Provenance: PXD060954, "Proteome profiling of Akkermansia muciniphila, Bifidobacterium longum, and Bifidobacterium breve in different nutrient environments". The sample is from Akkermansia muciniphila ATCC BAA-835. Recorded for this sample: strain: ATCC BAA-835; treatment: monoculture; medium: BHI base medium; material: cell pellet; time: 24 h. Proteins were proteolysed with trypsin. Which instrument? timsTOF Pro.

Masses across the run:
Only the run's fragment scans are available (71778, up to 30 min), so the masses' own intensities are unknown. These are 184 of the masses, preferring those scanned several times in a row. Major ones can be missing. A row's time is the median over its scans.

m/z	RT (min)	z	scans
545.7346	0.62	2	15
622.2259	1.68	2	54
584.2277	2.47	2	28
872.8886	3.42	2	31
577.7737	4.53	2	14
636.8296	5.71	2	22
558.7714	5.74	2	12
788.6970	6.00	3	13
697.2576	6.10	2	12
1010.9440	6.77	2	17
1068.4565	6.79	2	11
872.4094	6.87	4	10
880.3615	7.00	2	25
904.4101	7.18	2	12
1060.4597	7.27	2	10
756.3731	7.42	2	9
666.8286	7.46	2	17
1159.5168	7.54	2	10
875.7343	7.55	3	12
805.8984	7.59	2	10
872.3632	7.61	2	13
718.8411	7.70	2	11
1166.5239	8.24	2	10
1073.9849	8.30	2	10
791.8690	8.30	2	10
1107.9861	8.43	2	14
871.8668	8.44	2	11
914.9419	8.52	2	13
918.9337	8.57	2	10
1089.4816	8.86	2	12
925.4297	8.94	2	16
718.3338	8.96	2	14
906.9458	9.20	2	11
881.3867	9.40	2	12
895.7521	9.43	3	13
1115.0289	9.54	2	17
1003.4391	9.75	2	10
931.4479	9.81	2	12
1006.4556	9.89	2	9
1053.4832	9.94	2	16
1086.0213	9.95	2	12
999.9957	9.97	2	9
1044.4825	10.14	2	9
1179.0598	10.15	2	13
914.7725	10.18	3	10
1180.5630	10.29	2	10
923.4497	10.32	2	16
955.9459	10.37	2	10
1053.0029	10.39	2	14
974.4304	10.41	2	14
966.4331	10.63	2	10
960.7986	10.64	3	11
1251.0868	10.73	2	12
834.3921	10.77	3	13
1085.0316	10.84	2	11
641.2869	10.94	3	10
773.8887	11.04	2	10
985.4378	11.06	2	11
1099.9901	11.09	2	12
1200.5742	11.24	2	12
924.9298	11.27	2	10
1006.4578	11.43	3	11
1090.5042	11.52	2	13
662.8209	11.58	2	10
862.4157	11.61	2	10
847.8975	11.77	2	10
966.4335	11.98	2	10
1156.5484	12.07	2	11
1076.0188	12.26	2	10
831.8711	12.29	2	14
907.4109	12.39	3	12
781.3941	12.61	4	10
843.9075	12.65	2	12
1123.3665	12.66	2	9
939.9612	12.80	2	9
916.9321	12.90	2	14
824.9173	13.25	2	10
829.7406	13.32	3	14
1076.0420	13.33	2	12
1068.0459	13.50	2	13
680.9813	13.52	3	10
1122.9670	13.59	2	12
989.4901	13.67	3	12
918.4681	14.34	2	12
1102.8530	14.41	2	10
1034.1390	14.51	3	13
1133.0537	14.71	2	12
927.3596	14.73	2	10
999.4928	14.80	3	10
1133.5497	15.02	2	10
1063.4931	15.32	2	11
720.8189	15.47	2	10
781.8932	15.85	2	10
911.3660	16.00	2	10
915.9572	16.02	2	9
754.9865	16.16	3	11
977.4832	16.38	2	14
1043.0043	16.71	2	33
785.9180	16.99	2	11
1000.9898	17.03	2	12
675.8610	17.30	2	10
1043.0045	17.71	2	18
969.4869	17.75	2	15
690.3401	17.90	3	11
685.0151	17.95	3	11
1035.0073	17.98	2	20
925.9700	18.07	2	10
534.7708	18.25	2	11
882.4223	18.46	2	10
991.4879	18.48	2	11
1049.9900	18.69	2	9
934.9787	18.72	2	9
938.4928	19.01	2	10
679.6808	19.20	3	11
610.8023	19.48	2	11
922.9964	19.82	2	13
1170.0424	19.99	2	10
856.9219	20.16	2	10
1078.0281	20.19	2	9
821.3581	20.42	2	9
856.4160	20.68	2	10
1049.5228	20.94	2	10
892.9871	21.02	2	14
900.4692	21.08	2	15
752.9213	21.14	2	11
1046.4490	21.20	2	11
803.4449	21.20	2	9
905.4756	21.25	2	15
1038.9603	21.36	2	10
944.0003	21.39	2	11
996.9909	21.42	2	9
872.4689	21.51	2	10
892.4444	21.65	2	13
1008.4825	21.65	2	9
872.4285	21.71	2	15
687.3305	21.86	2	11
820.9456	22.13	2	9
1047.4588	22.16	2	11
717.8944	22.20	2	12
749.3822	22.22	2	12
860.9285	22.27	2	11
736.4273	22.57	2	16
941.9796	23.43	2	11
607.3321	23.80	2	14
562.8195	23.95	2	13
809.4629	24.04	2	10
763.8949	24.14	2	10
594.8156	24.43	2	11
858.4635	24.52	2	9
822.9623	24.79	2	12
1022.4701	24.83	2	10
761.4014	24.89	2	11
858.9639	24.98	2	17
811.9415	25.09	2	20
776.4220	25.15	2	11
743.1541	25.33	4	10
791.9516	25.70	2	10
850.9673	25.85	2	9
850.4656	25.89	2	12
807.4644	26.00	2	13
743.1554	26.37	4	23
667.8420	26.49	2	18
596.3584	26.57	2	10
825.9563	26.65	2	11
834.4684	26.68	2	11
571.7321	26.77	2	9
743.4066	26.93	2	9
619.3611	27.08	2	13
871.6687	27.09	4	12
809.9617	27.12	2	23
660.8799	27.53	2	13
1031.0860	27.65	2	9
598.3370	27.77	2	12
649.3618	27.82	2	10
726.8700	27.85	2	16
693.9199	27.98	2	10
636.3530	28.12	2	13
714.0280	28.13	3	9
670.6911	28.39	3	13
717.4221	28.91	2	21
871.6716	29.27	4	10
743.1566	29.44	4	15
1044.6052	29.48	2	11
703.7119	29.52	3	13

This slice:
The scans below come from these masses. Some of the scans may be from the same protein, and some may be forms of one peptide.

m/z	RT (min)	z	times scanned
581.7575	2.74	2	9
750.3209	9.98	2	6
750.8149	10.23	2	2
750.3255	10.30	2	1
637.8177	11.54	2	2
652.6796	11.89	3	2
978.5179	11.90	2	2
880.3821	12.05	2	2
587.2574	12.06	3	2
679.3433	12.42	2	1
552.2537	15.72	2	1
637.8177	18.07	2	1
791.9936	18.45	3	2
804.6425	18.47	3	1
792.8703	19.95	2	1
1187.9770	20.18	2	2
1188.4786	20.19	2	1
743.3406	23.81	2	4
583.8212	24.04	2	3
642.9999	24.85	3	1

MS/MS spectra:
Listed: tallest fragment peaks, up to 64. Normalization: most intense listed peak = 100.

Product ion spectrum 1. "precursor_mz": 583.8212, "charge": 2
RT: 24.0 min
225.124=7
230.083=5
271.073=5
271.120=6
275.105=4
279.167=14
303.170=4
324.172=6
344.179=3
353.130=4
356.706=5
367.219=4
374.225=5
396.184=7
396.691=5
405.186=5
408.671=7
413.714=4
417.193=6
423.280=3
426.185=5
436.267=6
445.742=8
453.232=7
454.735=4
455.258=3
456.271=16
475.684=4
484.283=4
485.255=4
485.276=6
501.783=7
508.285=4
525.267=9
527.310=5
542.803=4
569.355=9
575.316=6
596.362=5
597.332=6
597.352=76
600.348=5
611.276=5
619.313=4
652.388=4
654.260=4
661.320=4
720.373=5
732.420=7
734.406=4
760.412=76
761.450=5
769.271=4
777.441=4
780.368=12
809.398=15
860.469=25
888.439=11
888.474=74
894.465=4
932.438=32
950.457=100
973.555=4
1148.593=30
Top hit: none found

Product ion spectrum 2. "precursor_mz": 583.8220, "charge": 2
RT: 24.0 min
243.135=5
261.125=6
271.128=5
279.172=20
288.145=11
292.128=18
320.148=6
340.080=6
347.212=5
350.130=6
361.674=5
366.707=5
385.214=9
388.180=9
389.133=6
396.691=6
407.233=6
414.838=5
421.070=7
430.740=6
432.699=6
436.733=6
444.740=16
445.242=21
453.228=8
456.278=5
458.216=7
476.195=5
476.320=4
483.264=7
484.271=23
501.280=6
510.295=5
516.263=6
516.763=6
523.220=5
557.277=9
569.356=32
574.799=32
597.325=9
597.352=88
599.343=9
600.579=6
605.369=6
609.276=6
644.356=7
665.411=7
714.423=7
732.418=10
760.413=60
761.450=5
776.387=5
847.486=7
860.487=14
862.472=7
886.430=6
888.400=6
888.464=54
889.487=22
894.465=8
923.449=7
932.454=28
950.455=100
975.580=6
Top hit: MRPVIYQLF
P(correct): 99%
Runners-up: none close
Annotation: 279.17 y2, 288.15 b2, 407.23 y3, 444.74 b7 2+, 484.27 b4, 501.28 b8 2+, 569.36 a5, 597.35 b5, 732.42 a6, 760.41 b6, 862.47 y7-NH3, 888.46 b7

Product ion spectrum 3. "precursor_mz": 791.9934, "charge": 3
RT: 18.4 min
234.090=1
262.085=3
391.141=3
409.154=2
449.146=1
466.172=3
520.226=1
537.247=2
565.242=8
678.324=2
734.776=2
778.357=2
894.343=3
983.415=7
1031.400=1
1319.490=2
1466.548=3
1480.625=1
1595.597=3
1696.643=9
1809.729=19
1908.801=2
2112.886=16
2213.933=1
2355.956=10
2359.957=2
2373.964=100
Top hit: C(cam)TFGVLTEFC(cam)QHPGSC(cam)EC(cam)GK
P(correct): 99%
Runners-up: none close
Annotation: 234.09 a2, 262.09 b2, 391.14 b3-H2O, 409.15 b3, 466.17 b4, 537.25 a5, 565.24 b5, 678.32 b6, 894.34 y8, 983.42 y17 2+, 1031.40 y9, 1319.49 y11, 1466.55 y12, 1480.63 b12, 1595.60 y13, 1696.64 y14, 1809.73 y15, 1908.80 y16, 2112.89 y18, 2213.93 y19, 2373.96 precursor

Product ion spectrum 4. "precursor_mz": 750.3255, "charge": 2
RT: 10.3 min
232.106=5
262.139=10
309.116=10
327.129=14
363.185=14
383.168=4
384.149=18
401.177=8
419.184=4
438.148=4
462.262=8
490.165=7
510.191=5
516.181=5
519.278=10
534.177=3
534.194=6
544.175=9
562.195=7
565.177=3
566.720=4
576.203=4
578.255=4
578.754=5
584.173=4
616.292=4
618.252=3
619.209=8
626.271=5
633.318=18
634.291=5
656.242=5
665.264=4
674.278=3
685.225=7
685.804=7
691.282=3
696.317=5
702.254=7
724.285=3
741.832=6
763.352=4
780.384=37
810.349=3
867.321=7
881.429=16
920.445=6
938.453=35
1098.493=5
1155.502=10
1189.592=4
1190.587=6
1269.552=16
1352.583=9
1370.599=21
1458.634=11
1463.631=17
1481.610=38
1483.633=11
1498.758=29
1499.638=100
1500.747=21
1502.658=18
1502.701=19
Top hit: ETNGC(cam)GTFNGVTDK
P(correct): 99%
Runners-up: none close
Annotation: 262.14 y2, 327.13 b3-H2O, 363.19 y3, 384.15 b4-H2O, 462.26 y4, 519.28 y5, 534.19 a5, 544.18 b5-H2O, 562.20 b5, 578.26 y11 2+, 578.75 y11 2+ iso1, 616.29 y6-NH3, 619.21 b6, 626.27 y12-H2O 2+, 633.32 y6, 685.80 y13 2+, 702.25 b7-H2O, 763.35 y7-NH3, 780.38 y7, 867.32 b8, 881.43 y8, 920.45 y9-H2O, 938.45 y9, 1098.49 y10, 1155.50 y11, 1269.55 y12, 1352.58 y13-H2O, 1370.60 y13, 1499.64 precursor

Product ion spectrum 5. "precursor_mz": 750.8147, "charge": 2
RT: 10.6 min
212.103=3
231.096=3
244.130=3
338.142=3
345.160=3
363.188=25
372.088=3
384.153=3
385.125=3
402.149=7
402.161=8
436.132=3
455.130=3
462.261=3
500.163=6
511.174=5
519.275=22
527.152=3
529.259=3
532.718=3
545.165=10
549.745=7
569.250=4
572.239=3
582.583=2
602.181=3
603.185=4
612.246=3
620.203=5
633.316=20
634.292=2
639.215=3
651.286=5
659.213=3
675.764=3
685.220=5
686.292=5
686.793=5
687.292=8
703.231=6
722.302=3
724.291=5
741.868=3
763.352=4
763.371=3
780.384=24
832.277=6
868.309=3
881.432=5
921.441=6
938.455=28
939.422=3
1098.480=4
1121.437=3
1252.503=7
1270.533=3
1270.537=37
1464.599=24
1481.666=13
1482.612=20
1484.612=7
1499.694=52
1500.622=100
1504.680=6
Compared with scan 4, this peptide measures about 0.98 Da heavier. Recurring here: scan 4's y3, y5, y6, y7, y8, y9 and y10. Moved by the same mass, divided by the ion's charge: scan 4's b8 to 868.31, y12 to 1270.54, y13 2+ to 686.29.
Top hit: ETN(deam)GC(cam)GTFNGVTDK
P(correct): 98%
Runners-up: none close
Annotation: 231.10 b2, 244.13 y2-H2O, 363.19 y3, 519.28 y5, 545.17 b5-H2O, 549.75 y10 2+, 569.25 y11-H2O 2+, 602.18 b6-H2O, 633.32 y6, 686.29 y13 2+, 686.79 y13 2+ iso1, 687.29 y13 2+ iso2, 703.23 b7-H2O, 763.35 y7-NH3, 780.38 y7, 868.31 b8, 881.43 y8, 938.46 y9, 1098.48 y10, 1270.54 y12, 1500.62 precursor

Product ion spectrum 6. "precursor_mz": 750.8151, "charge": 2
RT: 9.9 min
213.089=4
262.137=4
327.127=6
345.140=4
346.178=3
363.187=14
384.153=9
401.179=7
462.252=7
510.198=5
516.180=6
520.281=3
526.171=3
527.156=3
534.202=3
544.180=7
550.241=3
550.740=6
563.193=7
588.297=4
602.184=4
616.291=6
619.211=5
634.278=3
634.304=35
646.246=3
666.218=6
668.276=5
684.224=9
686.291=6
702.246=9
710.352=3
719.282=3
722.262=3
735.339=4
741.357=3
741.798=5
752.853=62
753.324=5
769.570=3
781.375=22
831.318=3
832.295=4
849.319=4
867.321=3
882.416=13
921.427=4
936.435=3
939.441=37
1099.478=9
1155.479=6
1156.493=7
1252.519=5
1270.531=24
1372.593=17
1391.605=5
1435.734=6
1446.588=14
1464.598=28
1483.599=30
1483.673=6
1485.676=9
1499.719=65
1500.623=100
The same precursor as scan 5. A modification may sit on another residue here, which would move the fragments between the two sites. Recurring here: that scan's y3, y12 and y13 2+.
Top hit: ETNGC(cam)GTFN(deam)GVTDK
P(correct): 98%
Runners-up: none close
Annotation: 213.09 b2-H2O, 262.14 y2, 327.13 b3-H2O, 345.14 b3, 363.19 y3, 384.15 b4-H2O, 462.25 y4, 544.18 b5-H2O, 550.24 y10 2+, 602.18 b6-NH3, 616.29 y6-H2O, 619.21 b6, 634.30 y6, 686.29 y13 2+, 702.25 b7-H2O, 741.80 precursor-H2O 2+, 781.38 y7, 849.32 b8-H2O, 867.32 b8, 882.42 y8, 921.43 y9-H2O, 939.44 y9, 1099.48 y10, 1156.49 y11, 1252.52 y12-H2O, 1270.53 y12, 1500.62 precursor

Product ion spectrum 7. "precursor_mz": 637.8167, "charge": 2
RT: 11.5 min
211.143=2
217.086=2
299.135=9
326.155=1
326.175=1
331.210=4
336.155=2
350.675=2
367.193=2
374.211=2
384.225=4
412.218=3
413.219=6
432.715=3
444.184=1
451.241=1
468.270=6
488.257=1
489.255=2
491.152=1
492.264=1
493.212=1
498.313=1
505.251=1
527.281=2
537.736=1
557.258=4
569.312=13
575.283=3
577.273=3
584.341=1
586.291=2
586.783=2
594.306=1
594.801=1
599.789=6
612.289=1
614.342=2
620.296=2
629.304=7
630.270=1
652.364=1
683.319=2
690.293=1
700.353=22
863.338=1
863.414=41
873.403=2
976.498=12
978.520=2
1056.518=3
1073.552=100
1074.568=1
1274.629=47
Top hit: SNPIYMTHGVR
P(correct): 99%
Runners-up: none close
Annotation: 211.14 internal-PI, 299.14 b3, 331.21 y3, 350.68 y6 2+, 384.23 a4, 412.22 b4, 451.24 y4-NH3, 468.27 y4, 569.31 y5, 575.28 b5, 594.31 y10 2+, 629.30 precursor-NH3 2+, 683.32 y6-NH3, 700.35 y6, 863.41 y7, 976.50 y8, 1056.52 y9-NH3, 1073.55 y9, 1274.63 precursor

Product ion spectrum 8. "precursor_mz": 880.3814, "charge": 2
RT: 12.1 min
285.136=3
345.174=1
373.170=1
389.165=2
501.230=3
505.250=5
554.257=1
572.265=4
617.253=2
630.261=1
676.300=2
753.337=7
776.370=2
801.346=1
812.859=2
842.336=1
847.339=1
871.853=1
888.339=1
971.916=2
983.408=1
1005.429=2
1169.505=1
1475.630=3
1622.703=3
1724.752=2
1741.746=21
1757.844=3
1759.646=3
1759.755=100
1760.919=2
Top hit: HFSNMETHGVDWGSR
P(correct): 90%
Runners-up: none close
Annotation: 285.14 b2, 505.25 y4, 572.27 y10 2+, 617.25 b5, 776.37 y7, 847.34 b7, 1475.63 y13, 1622.70 y14, 1759.76 precursor

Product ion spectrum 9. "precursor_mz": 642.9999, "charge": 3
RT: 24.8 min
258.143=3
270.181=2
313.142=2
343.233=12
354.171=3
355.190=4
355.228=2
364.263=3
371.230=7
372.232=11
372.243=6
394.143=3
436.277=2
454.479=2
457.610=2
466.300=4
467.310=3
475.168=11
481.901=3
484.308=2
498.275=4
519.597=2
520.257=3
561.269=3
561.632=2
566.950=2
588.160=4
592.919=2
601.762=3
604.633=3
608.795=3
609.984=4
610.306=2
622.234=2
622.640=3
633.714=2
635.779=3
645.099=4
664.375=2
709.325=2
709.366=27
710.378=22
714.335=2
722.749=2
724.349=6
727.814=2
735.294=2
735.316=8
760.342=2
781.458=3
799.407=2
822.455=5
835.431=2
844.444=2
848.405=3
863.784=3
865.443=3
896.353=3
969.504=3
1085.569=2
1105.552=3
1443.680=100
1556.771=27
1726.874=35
Top hit: TVGLLPMMDFIPNHVSR
P(correct): 90%
Runners-up: none close
Annotation: 258.14 b3, 270.18 internal-VGL, 343.23 a4, 355.19 y6 2+, 371.23 b4, 394.14 internal-MDF, 466.30 b5-H2O, 475.17 internal-PMMD, 484.31 b5, 498.28 y4, 622.23 internal-PMMDF, 709.37 y6, 735.32 internal-PMMDFI, 822.46 y7, 835.43 y14 2+, 1105.55 b10, 1443.68 y12, 1556.77 y13, 1726.87 y15

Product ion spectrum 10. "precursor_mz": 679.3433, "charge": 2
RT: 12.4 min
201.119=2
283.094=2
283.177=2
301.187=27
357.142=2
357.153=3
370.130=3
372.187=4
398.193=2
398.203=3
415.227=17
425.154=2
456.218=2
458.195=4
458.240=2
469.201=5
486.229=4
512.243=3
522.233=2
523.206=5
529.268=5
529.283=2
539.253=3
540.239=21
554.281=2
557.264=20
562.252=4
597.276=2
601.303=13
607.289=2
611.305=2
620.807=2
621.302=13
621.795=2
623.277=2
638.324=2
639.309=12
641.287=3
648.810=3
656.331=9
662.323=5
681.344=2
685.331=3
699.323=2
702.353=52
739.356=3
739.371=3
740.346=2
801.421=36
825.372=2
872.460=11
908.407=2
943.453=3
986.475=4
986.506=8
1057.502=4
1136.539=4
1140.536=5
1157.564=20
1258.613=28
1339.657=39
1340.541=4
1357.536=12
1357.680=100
Top hit: VTGNNAVTWNPGK
P(correct): 99%
Runners-up: none close
Annotation: 201.12 b2, 283.18 y3-H2O, 301.19 y3, 357.15 internal-GNNA, 372.19 b4, 398.20 y4-NH3, 415.23 y4, 458.24 internal-AVTW, 469.20 b5-NH3, 486.23 b5, 529.27 a6, 539.25 b6-H2O, 540.24 b6-NH3, 557.26 b6, 601.30 y5, 620.81 y12-H2O 2+, 621.30 y12-NH3 2+, 638.32 b7-H2O, 639.31 b7-NH3, 656.33 b7, 685.33 y6-NH3, 702.35 y6, 739.37 b8-H2O, 740.35 b8-NH3, 801.42 y7, 872.46 y8, 943.45 b9, 986.51 y9, 1057.50 b10, 1136.54 b11-H2O, 1140.54 y11-NH3, 1157.56 y11, 1258.61 y12, 1357.68 precursor

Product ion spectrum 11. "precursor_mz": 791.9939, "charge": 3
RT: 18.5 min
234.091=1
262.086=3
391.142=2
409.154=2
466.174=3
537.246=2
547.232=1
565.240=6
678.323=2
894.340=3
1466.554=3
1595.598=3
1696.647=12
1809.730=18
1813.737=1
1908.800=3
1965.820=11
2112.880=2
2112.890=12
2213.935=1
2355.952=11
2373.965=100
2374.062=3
Same precursor as scan 3 and at about the same time. Recurring here: that scan's y8, y12, y13, y14, y15, y16, y18 and y19.
Top hit: C(cam)TFGVLTEFC(cam)QHPGSC(cam)EC(cam)GK
P(correct): 90%
Runners-up: none close
Annotation: 234.09 a2, 262.09 b2, 391.14 b3-H2O, 409.15 b3, 466.17 b4, 537.25 a5, 547.23 b5-H2O, 565.24 b5, 678.32 b6, 894.34 y8, 1466.55 y12, 1595.60 y13, 1696.65 y14, 1809.73 y15, 1908.80 y16, 1965.82 y17, 2112.89 y18, 2213.94 y19, 2373.97 precursor

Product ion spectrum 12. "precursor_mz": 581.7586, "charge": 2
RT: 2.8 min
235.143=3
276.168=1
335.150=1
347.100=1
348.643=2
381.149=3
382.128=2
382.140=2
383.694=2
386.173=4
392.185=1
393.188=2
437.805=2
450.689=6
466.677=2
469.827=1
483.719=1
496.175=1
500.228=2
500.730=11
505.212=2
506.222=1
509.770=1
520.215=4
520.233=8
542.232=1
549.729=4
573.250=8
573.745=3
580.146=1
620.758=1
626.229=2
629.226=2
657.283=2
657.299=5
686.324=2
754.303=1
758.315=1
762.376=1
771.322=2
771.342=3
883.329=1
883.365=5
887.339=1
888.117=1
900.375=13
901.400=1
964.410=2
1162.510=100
Top hit: YVENHDETR
P(correct): 99%
Runners-up: none close
Annotation: 235.14 a2, 276.17 y2, 381.15 internal-ENH, 386.17 y6 2+, 392.19 b3, 450.69 y7 2+, 500.23 y8 2+, 506.22 b4, 520.23 y4, 573.25 precursor-NH3 2+, 657.30 y5, 754.30 y6-NH3, 758.32 b6, 771.34 y6, 883.37 y7-NH3, 887.34 b7, 900.38 y7, 1162.51 precursor

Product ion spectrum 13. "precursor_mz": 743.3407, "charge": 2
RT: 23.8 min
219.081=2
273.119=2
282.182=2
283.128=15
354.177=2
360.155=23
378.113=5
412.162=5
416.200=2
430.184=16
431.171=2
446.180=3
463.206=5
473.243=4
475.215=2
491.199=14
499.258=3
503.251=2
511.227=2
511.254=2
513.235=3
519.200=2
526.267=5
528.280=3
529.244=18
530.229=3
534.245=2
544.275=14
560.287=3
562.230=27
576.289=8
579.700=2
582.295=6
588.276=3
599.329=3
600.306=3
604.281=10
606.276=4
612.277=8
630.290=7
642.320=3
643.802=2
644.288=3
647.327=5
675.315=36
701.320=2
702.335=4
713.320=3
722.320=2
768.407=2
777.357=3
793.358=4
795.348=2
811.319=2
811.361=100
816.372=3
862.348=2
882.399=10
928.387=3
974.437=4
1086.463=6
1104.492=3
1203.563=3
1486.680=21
Top hit: unassigned

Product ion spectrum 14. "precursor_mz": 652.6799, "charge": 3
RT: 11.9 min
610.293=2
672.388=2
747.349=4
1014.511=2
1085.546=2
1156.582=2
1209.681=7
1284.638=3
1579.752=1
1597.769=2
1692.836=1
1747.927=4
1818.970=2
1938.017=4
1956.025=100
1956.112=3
Top hit: HATQTAHPGLAAQPESIVK
P(correct): 99%
Runners-up: none close
Annotation: 610.29 b6, 672.39 y6, 747.35 b7, 1014.51 b10, 1085.55 b11, 1156.58 b12, 1209.68 y12, 1284.64 b13, 1579.75 b16-H2O, 1597.77 b16, 1692.84 b17-H2O, 1747.93 y17, 1818.97 y18, 1956.03 precursor

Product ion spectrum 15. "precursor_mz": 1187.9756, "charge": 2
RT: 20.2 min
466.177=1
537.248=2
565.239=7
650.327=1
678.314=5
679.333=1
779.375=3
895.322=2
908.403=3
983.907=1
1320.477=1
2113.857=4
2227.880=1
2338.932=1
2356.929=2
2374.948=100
Top hit: no confident match

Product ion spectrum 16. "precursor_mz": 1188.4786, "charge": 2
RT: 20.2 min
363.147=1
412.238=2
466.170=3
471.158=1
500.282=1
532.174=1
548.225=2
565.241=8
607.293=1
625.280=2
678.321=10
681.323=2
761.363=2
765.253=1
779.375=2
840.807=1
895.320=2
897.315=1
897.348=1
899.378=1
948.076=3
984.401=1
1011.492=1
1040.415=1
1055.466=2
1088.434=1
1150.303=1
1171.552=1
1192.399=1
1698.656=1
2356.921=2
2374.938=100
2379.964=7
Top hit: C(cam)TFGVLTEFC(cam)Q(deam)HPGSC(cam)EC(cam)GK with an M+1 precursor
P(correct): 70%
Runners-up: C(cam)TFGVLTEFC(cam)QHPGSC(cam)EC(cam)GK with an M+2 precursor (10%)
The 1 Da shift has two readings: isotope or deamidation.
Annotation under the best match: 466.17 b4, 565.24 b5, 678.32 b6, 761.36 b7-H2O, 779.38 b7, 840.81 y14-NH3 2+, 897.35 y15-NH3 2+, 1055.47 b9, 2374.94 precursor

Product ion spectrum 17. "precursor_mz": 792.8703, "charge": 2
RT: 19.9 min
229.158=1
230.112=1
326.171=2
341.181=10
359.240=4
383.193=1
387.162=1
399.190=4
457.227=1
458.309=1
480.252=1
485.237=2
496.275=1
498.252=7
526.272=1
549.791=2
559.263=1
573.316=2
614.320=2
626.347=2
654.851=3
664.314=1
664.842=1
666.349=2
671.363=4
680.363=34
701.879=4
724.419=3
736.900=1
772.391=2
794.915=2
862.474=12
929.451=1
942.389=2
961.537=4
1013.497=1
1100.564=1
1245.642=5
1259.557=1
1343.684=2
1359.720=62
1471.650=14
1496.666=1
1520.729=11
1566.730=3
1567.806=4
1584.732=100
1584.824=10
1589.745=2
Top hit: LPDGLFEGEM(ox)TFGR
P(correct): 90%
Runners-up: none close
Annotation: 326.17 b3, 383.19 b4, 480.25 y4, 496.28 b5, 772.39 b7, 942.39 y8, 1259.56 y11, 1471.65 y13, 1584.73 precursor

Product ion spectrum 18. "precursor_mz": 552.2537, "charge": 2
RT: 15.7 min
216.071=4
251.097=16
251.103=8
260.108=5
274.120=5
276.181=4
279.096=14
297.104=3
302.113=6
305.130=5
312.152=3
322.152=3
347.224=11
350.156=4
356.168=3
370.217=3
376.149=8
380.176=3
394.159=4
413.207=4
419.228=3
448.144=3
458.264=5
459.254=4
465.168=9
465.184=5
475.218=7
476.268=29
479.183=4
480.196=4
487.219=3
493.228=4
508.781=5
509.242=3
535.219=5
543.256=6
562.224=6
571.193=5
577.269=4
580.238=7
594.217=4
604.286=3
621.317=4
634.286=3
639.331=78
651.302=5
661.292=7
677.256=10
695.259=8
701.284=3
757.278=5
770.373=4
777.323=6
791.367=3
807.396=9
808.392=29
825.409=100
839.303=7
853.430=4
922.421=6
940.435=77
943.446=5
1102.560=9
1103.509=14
Top hit: YDWYETVK
P(correct): 99%
Runners-up: none close
Annotation: 251.10 a2, 279.10 b2, 302.11 internal-DW, 347.22 y3, 376.15 internal-YET-H2O, 394.16 internal-YET, 413.21 y6 2+, 476.27 y4, 493.23 internal-YETV, 580.24 internal-WYET, 594.22 internal-DWYE, 621.32 y5-H2O, 639.33 y5, 757.28 b5, 807.40 y6-H2O, 825.41 y6, 922.42 y7-H2O, 940.44 y7

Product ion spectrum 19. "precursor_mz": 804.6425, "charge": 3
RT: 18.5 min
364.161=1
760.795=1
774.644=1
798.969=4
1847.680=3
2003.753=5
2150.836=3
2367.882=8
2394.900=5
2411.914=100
Top hit: C(cam)TFGVLTEFC(cam)QHPGSC(cam)EC(cam)GK, carrying a calcium ion in place of two protons (+37.947 Da) at an undetermined site
P(correct): 40%
Runners-up: none close
Annotation: 364.16 y3, 798.97 precursor-NH3 3+, 1847.68 y15, 2003.75 y17, 2150.84 y18, 2411.91 precursor

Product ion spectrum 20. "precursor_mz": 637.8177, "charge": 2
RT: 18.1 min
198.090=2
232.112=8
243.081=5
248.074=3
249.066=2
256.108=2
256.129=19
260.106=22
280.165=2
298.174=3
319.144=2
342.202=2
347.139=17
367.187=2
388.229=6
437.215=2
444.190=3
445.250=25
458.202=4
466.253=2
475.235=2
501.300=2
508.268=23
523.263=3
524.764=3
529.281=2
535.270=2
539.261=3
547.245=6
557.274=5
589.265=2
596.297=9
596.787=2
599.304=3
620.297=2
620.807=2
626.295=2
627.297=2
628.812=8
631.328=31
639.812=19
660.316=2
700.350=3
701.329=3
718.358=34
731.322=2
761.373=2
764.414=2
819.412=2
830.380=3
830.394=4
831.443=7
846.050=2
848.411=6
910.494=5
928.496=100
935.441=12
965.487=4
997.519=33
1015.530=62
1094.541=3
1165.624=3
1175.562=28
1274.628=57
Top hit: VC(cam)SPLSWGGVGR
P(correct): 99%
Runners-up: none close
Annotation: 232.11 a2, 260.11 b2, 280.17 internal-SPL-H2O, 298.17 internal-SPL, 319.14 a3, 347.14 b3, 388.23 y4, 444.19 b4, 445.25 y5, 458.20 internal-C(cam)SPL, 508.27 y10 2+, 529.28 a5, 539.26 b5-H2O, 557.27 b5, 626.30 b6-H2O, 628.81 precursor-H2O 2+, 631.33 y6, 700.35 y7-H2O, 701.33 y7-NH3, 718.36 y7, 830.38 b7, 831.44 y8, 910.49 y9-H2O, 928.50 y9, 997.52 y10-H2O, 1015.53 y10, 1175.56 y11, 1274.63 precursor

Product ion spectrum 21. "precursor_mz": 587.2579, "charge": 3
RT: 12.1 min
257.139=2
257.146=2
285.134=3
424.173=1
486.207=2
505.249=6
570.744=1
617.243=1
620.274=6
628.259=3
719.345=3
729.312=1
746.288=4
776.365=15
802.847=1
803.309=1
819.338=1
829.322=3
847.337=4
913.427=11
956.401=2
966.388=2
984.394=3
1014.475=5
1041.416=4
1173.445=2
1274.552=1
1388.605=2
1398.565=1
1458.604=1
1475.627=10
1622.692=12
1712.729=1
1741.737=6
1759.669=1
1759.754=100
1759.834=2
The same neutral mass as scan 8, in a different charge state and at about the same time. Recurring here: that scan's b2, b5, b7, y4, y7, y13 and y14.
Top hit: HFSNMETHGVDWGSR
P(correct): 99%
Runners-up: none close
Annotation: 257.14 a2, 285.13 b2, 424.17 b7 2+, 486.21 b4, 505.25 y4, 570.74 b10 2+, 617.24 b5, 620.27 y5, 628.26 b11 2+, 719.35 y6, 729.31 y13-H2O 2+, 746.29 b6, 776.37 y7, 802.85 y14-H2O 2+, 819.34 a7, 829.32 b7-H2O, 847.34 b7, 913.43 y8, 956.40 a8, 966.39 b8-H2O, 984.39 b8, 1014.48 y9, 1041.42 b9, 1274.55 y11, 1388.61 y12, 1458.60 y13-NH3, 1475.63 y13, 1622.69 y14, 1759.75 precursor

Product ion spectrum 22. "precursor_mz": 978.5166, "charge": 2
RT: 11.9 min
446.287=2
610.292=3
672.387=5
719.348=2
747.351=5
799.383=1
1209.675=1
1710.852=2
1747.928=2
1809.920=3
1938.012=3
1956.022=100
Same neutral mass as scan 14, at another charge and at about the same time. The peaks in common include scan 14's b6, b7, y6, y12 and y17.
Top hit: HATQTAHPGLAAQPESIVK
P(correct): 90%
Runners-up: none close
Annotation: 610.29 b6, 672.39 y6, 747.35 b7, 799.38 b16 2+, 1209.68 y12, 1710.85 b17, 1747.93 y17, 1809.92 b18, 1956.02 precursor

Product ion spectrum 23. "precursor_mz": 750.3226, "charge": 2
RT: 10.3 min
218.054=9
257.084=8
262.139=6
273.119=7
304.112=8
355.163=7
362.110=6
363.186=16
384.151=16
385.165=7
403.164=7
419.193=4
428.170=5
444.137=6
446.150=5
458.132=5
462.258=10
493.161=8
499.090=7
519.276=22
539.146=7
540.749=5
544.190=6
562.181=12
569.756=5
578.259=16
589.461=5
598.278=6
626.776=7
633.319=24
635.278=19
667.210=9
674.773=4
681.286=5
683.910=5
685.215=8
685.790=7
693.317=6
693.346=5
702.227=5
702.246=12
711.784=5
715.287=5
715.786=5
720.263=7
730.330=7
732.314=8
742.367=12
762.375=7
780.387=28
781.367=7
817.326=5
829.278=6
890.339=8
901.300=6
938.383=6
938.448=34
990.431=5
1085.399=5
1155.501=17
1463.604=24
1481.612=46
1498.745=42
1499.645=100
The same precursor as scan 4 and at about the same time. The peaks in common include that scan's y3, y4, y5, y6, y7, y9, y11 and y11 2+.
Top hit: ETNGC(cam)GTFNGVTDK
P(correct): 99%
Runners-up: none close
Annotation: 262.14 y2, 273.12 internal-TNG, 363.19 y3, 384.15 b4-H2O, 462.26 y4, 519.28 y5, 540.75 y10-H2O 2+, 578.26 y11 2+, 633.32 y6, 635.28 y12 2+, 702.25 b7-H2O, 720.26 b7, 762.38 y7-H2O, 780.39 y7, 938.45 y9, 1155.50 y11, 1499.65 precursor

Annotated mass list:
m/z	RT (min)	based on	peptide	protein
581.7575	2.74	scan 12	YVENHDETR	Glycosyl hydrolase family 13 catalytic domain-containing protein (A0AAX0WLH0)
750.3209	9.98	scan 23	ETNGC(cam)GTFNGVTDK	Glycosyl hydrolase family 13 catalytic domain-containing protein (A0AAX0WLH0)
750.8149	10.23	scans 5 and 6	ETN(deam)GC(cam)GTFNGVTDK	Glycosyl hydrolase family 13 catalytic domain-containing protein (A0AAX0WLH0)
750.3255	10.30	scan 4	ETNGC(cam)GTFNGVTDK	Glycosyl hydrolase family 13 catalytic domain-containing protein (A0AAX0WLH0)
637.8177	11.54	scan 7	SNPIYMTHGVR	Glycosyl hydrolase family 13 catalytic domain-containing protein (A0AAX0WLH0)
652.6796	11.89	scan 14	HATQTAHPGLAAQPESIVK	a variant or close relative of Glycosyl hydrolase family 13 catalytic domain-containing protein (A0AAX0WLH0)
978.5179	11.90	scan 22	HATQTAHPGLAAQPESIVK	a variant or close relative of Glycosyl hydrolase family 13 catalytic domain-containing protein (A0AAX0WLH0)
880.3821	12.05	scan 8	HFSNMETHGVDWGSR	Glycosyl hydrolase family 13 catalytic domain-containing protein (A0AAX0WLH0)
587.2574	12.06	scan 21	HFSNMETHGVDWGSR	Glycosyl hydrolase family 13 catalytic domain-containing protein (A0AAX0WLH0)
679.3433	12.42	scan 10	VTGNNAVTWNPGK	Glycosyl hydrolase family 13 catalytic domain-containing protein (A0AAX0WLH0)
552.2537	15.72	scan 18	YDWYETVK	Glycosyl hydrolase family 13 catalytic domain-containing protein (A0AAX0WLH0)
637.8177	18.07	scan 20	VC(cam)SPLSWGGVGR	Glycosyl hydrolase family 13 catalytic domain-containing protein (A0AAX0WLH0)
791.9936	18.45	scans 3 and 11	C(cam)TFGVLTEFC(cam)QHPGSC(cam)EC(cam)GK	Methylmalonyl-CoA epimerase (B2UM95)
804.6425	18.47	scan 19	C(cam)TFGVLTEFC(cam)QHPGSC(cam)EC(cam)GK and a calcium ion in place of two protons (+37.947 Da), position not fixed by the fragments (only a guess)	Methylmalonyl-CoA epimerase (B2UM95), if the peptide is right
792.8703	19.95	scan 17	LPDGLFEGEM(ox)TFGR	Glycosyl hydrolase family 13 catalytic domain-containing protein (A0AAX0WLH0)
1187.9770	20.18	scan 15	unknown	-
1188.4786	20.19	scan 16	C(cam)TFGVLTEFC(cam)Q(deam)HPGSC(cam)EC(cam)GK with an M+1 precursor (uncertain)	Methylmalonyl-CoA epimerase (B2UM95), if the peptide is right
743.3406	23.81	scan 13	unknown	-
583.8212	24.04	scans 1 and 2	MRPVIYQLF	Glycosyl hydrolase family 13 catalytic domain-containing protein (A0AAX0WLH0)
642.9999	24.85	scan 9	TVGLLPMMDFIPNHVSR	Glycosyl hydrolase family 13 catalytic domain-containing protein (A0AAX0WLH0)

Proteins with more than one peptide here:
- Scans 2, 4, 5, 6, 7, 8, 9, 10, 12, 14, 17, 18, 20, 21, 22 and 23: 11 peptides of Glycosyl hydrolase family 13 catalytic domain-containing protein (CXT95_03585, A0AAX0WLH0) or of its close relatives.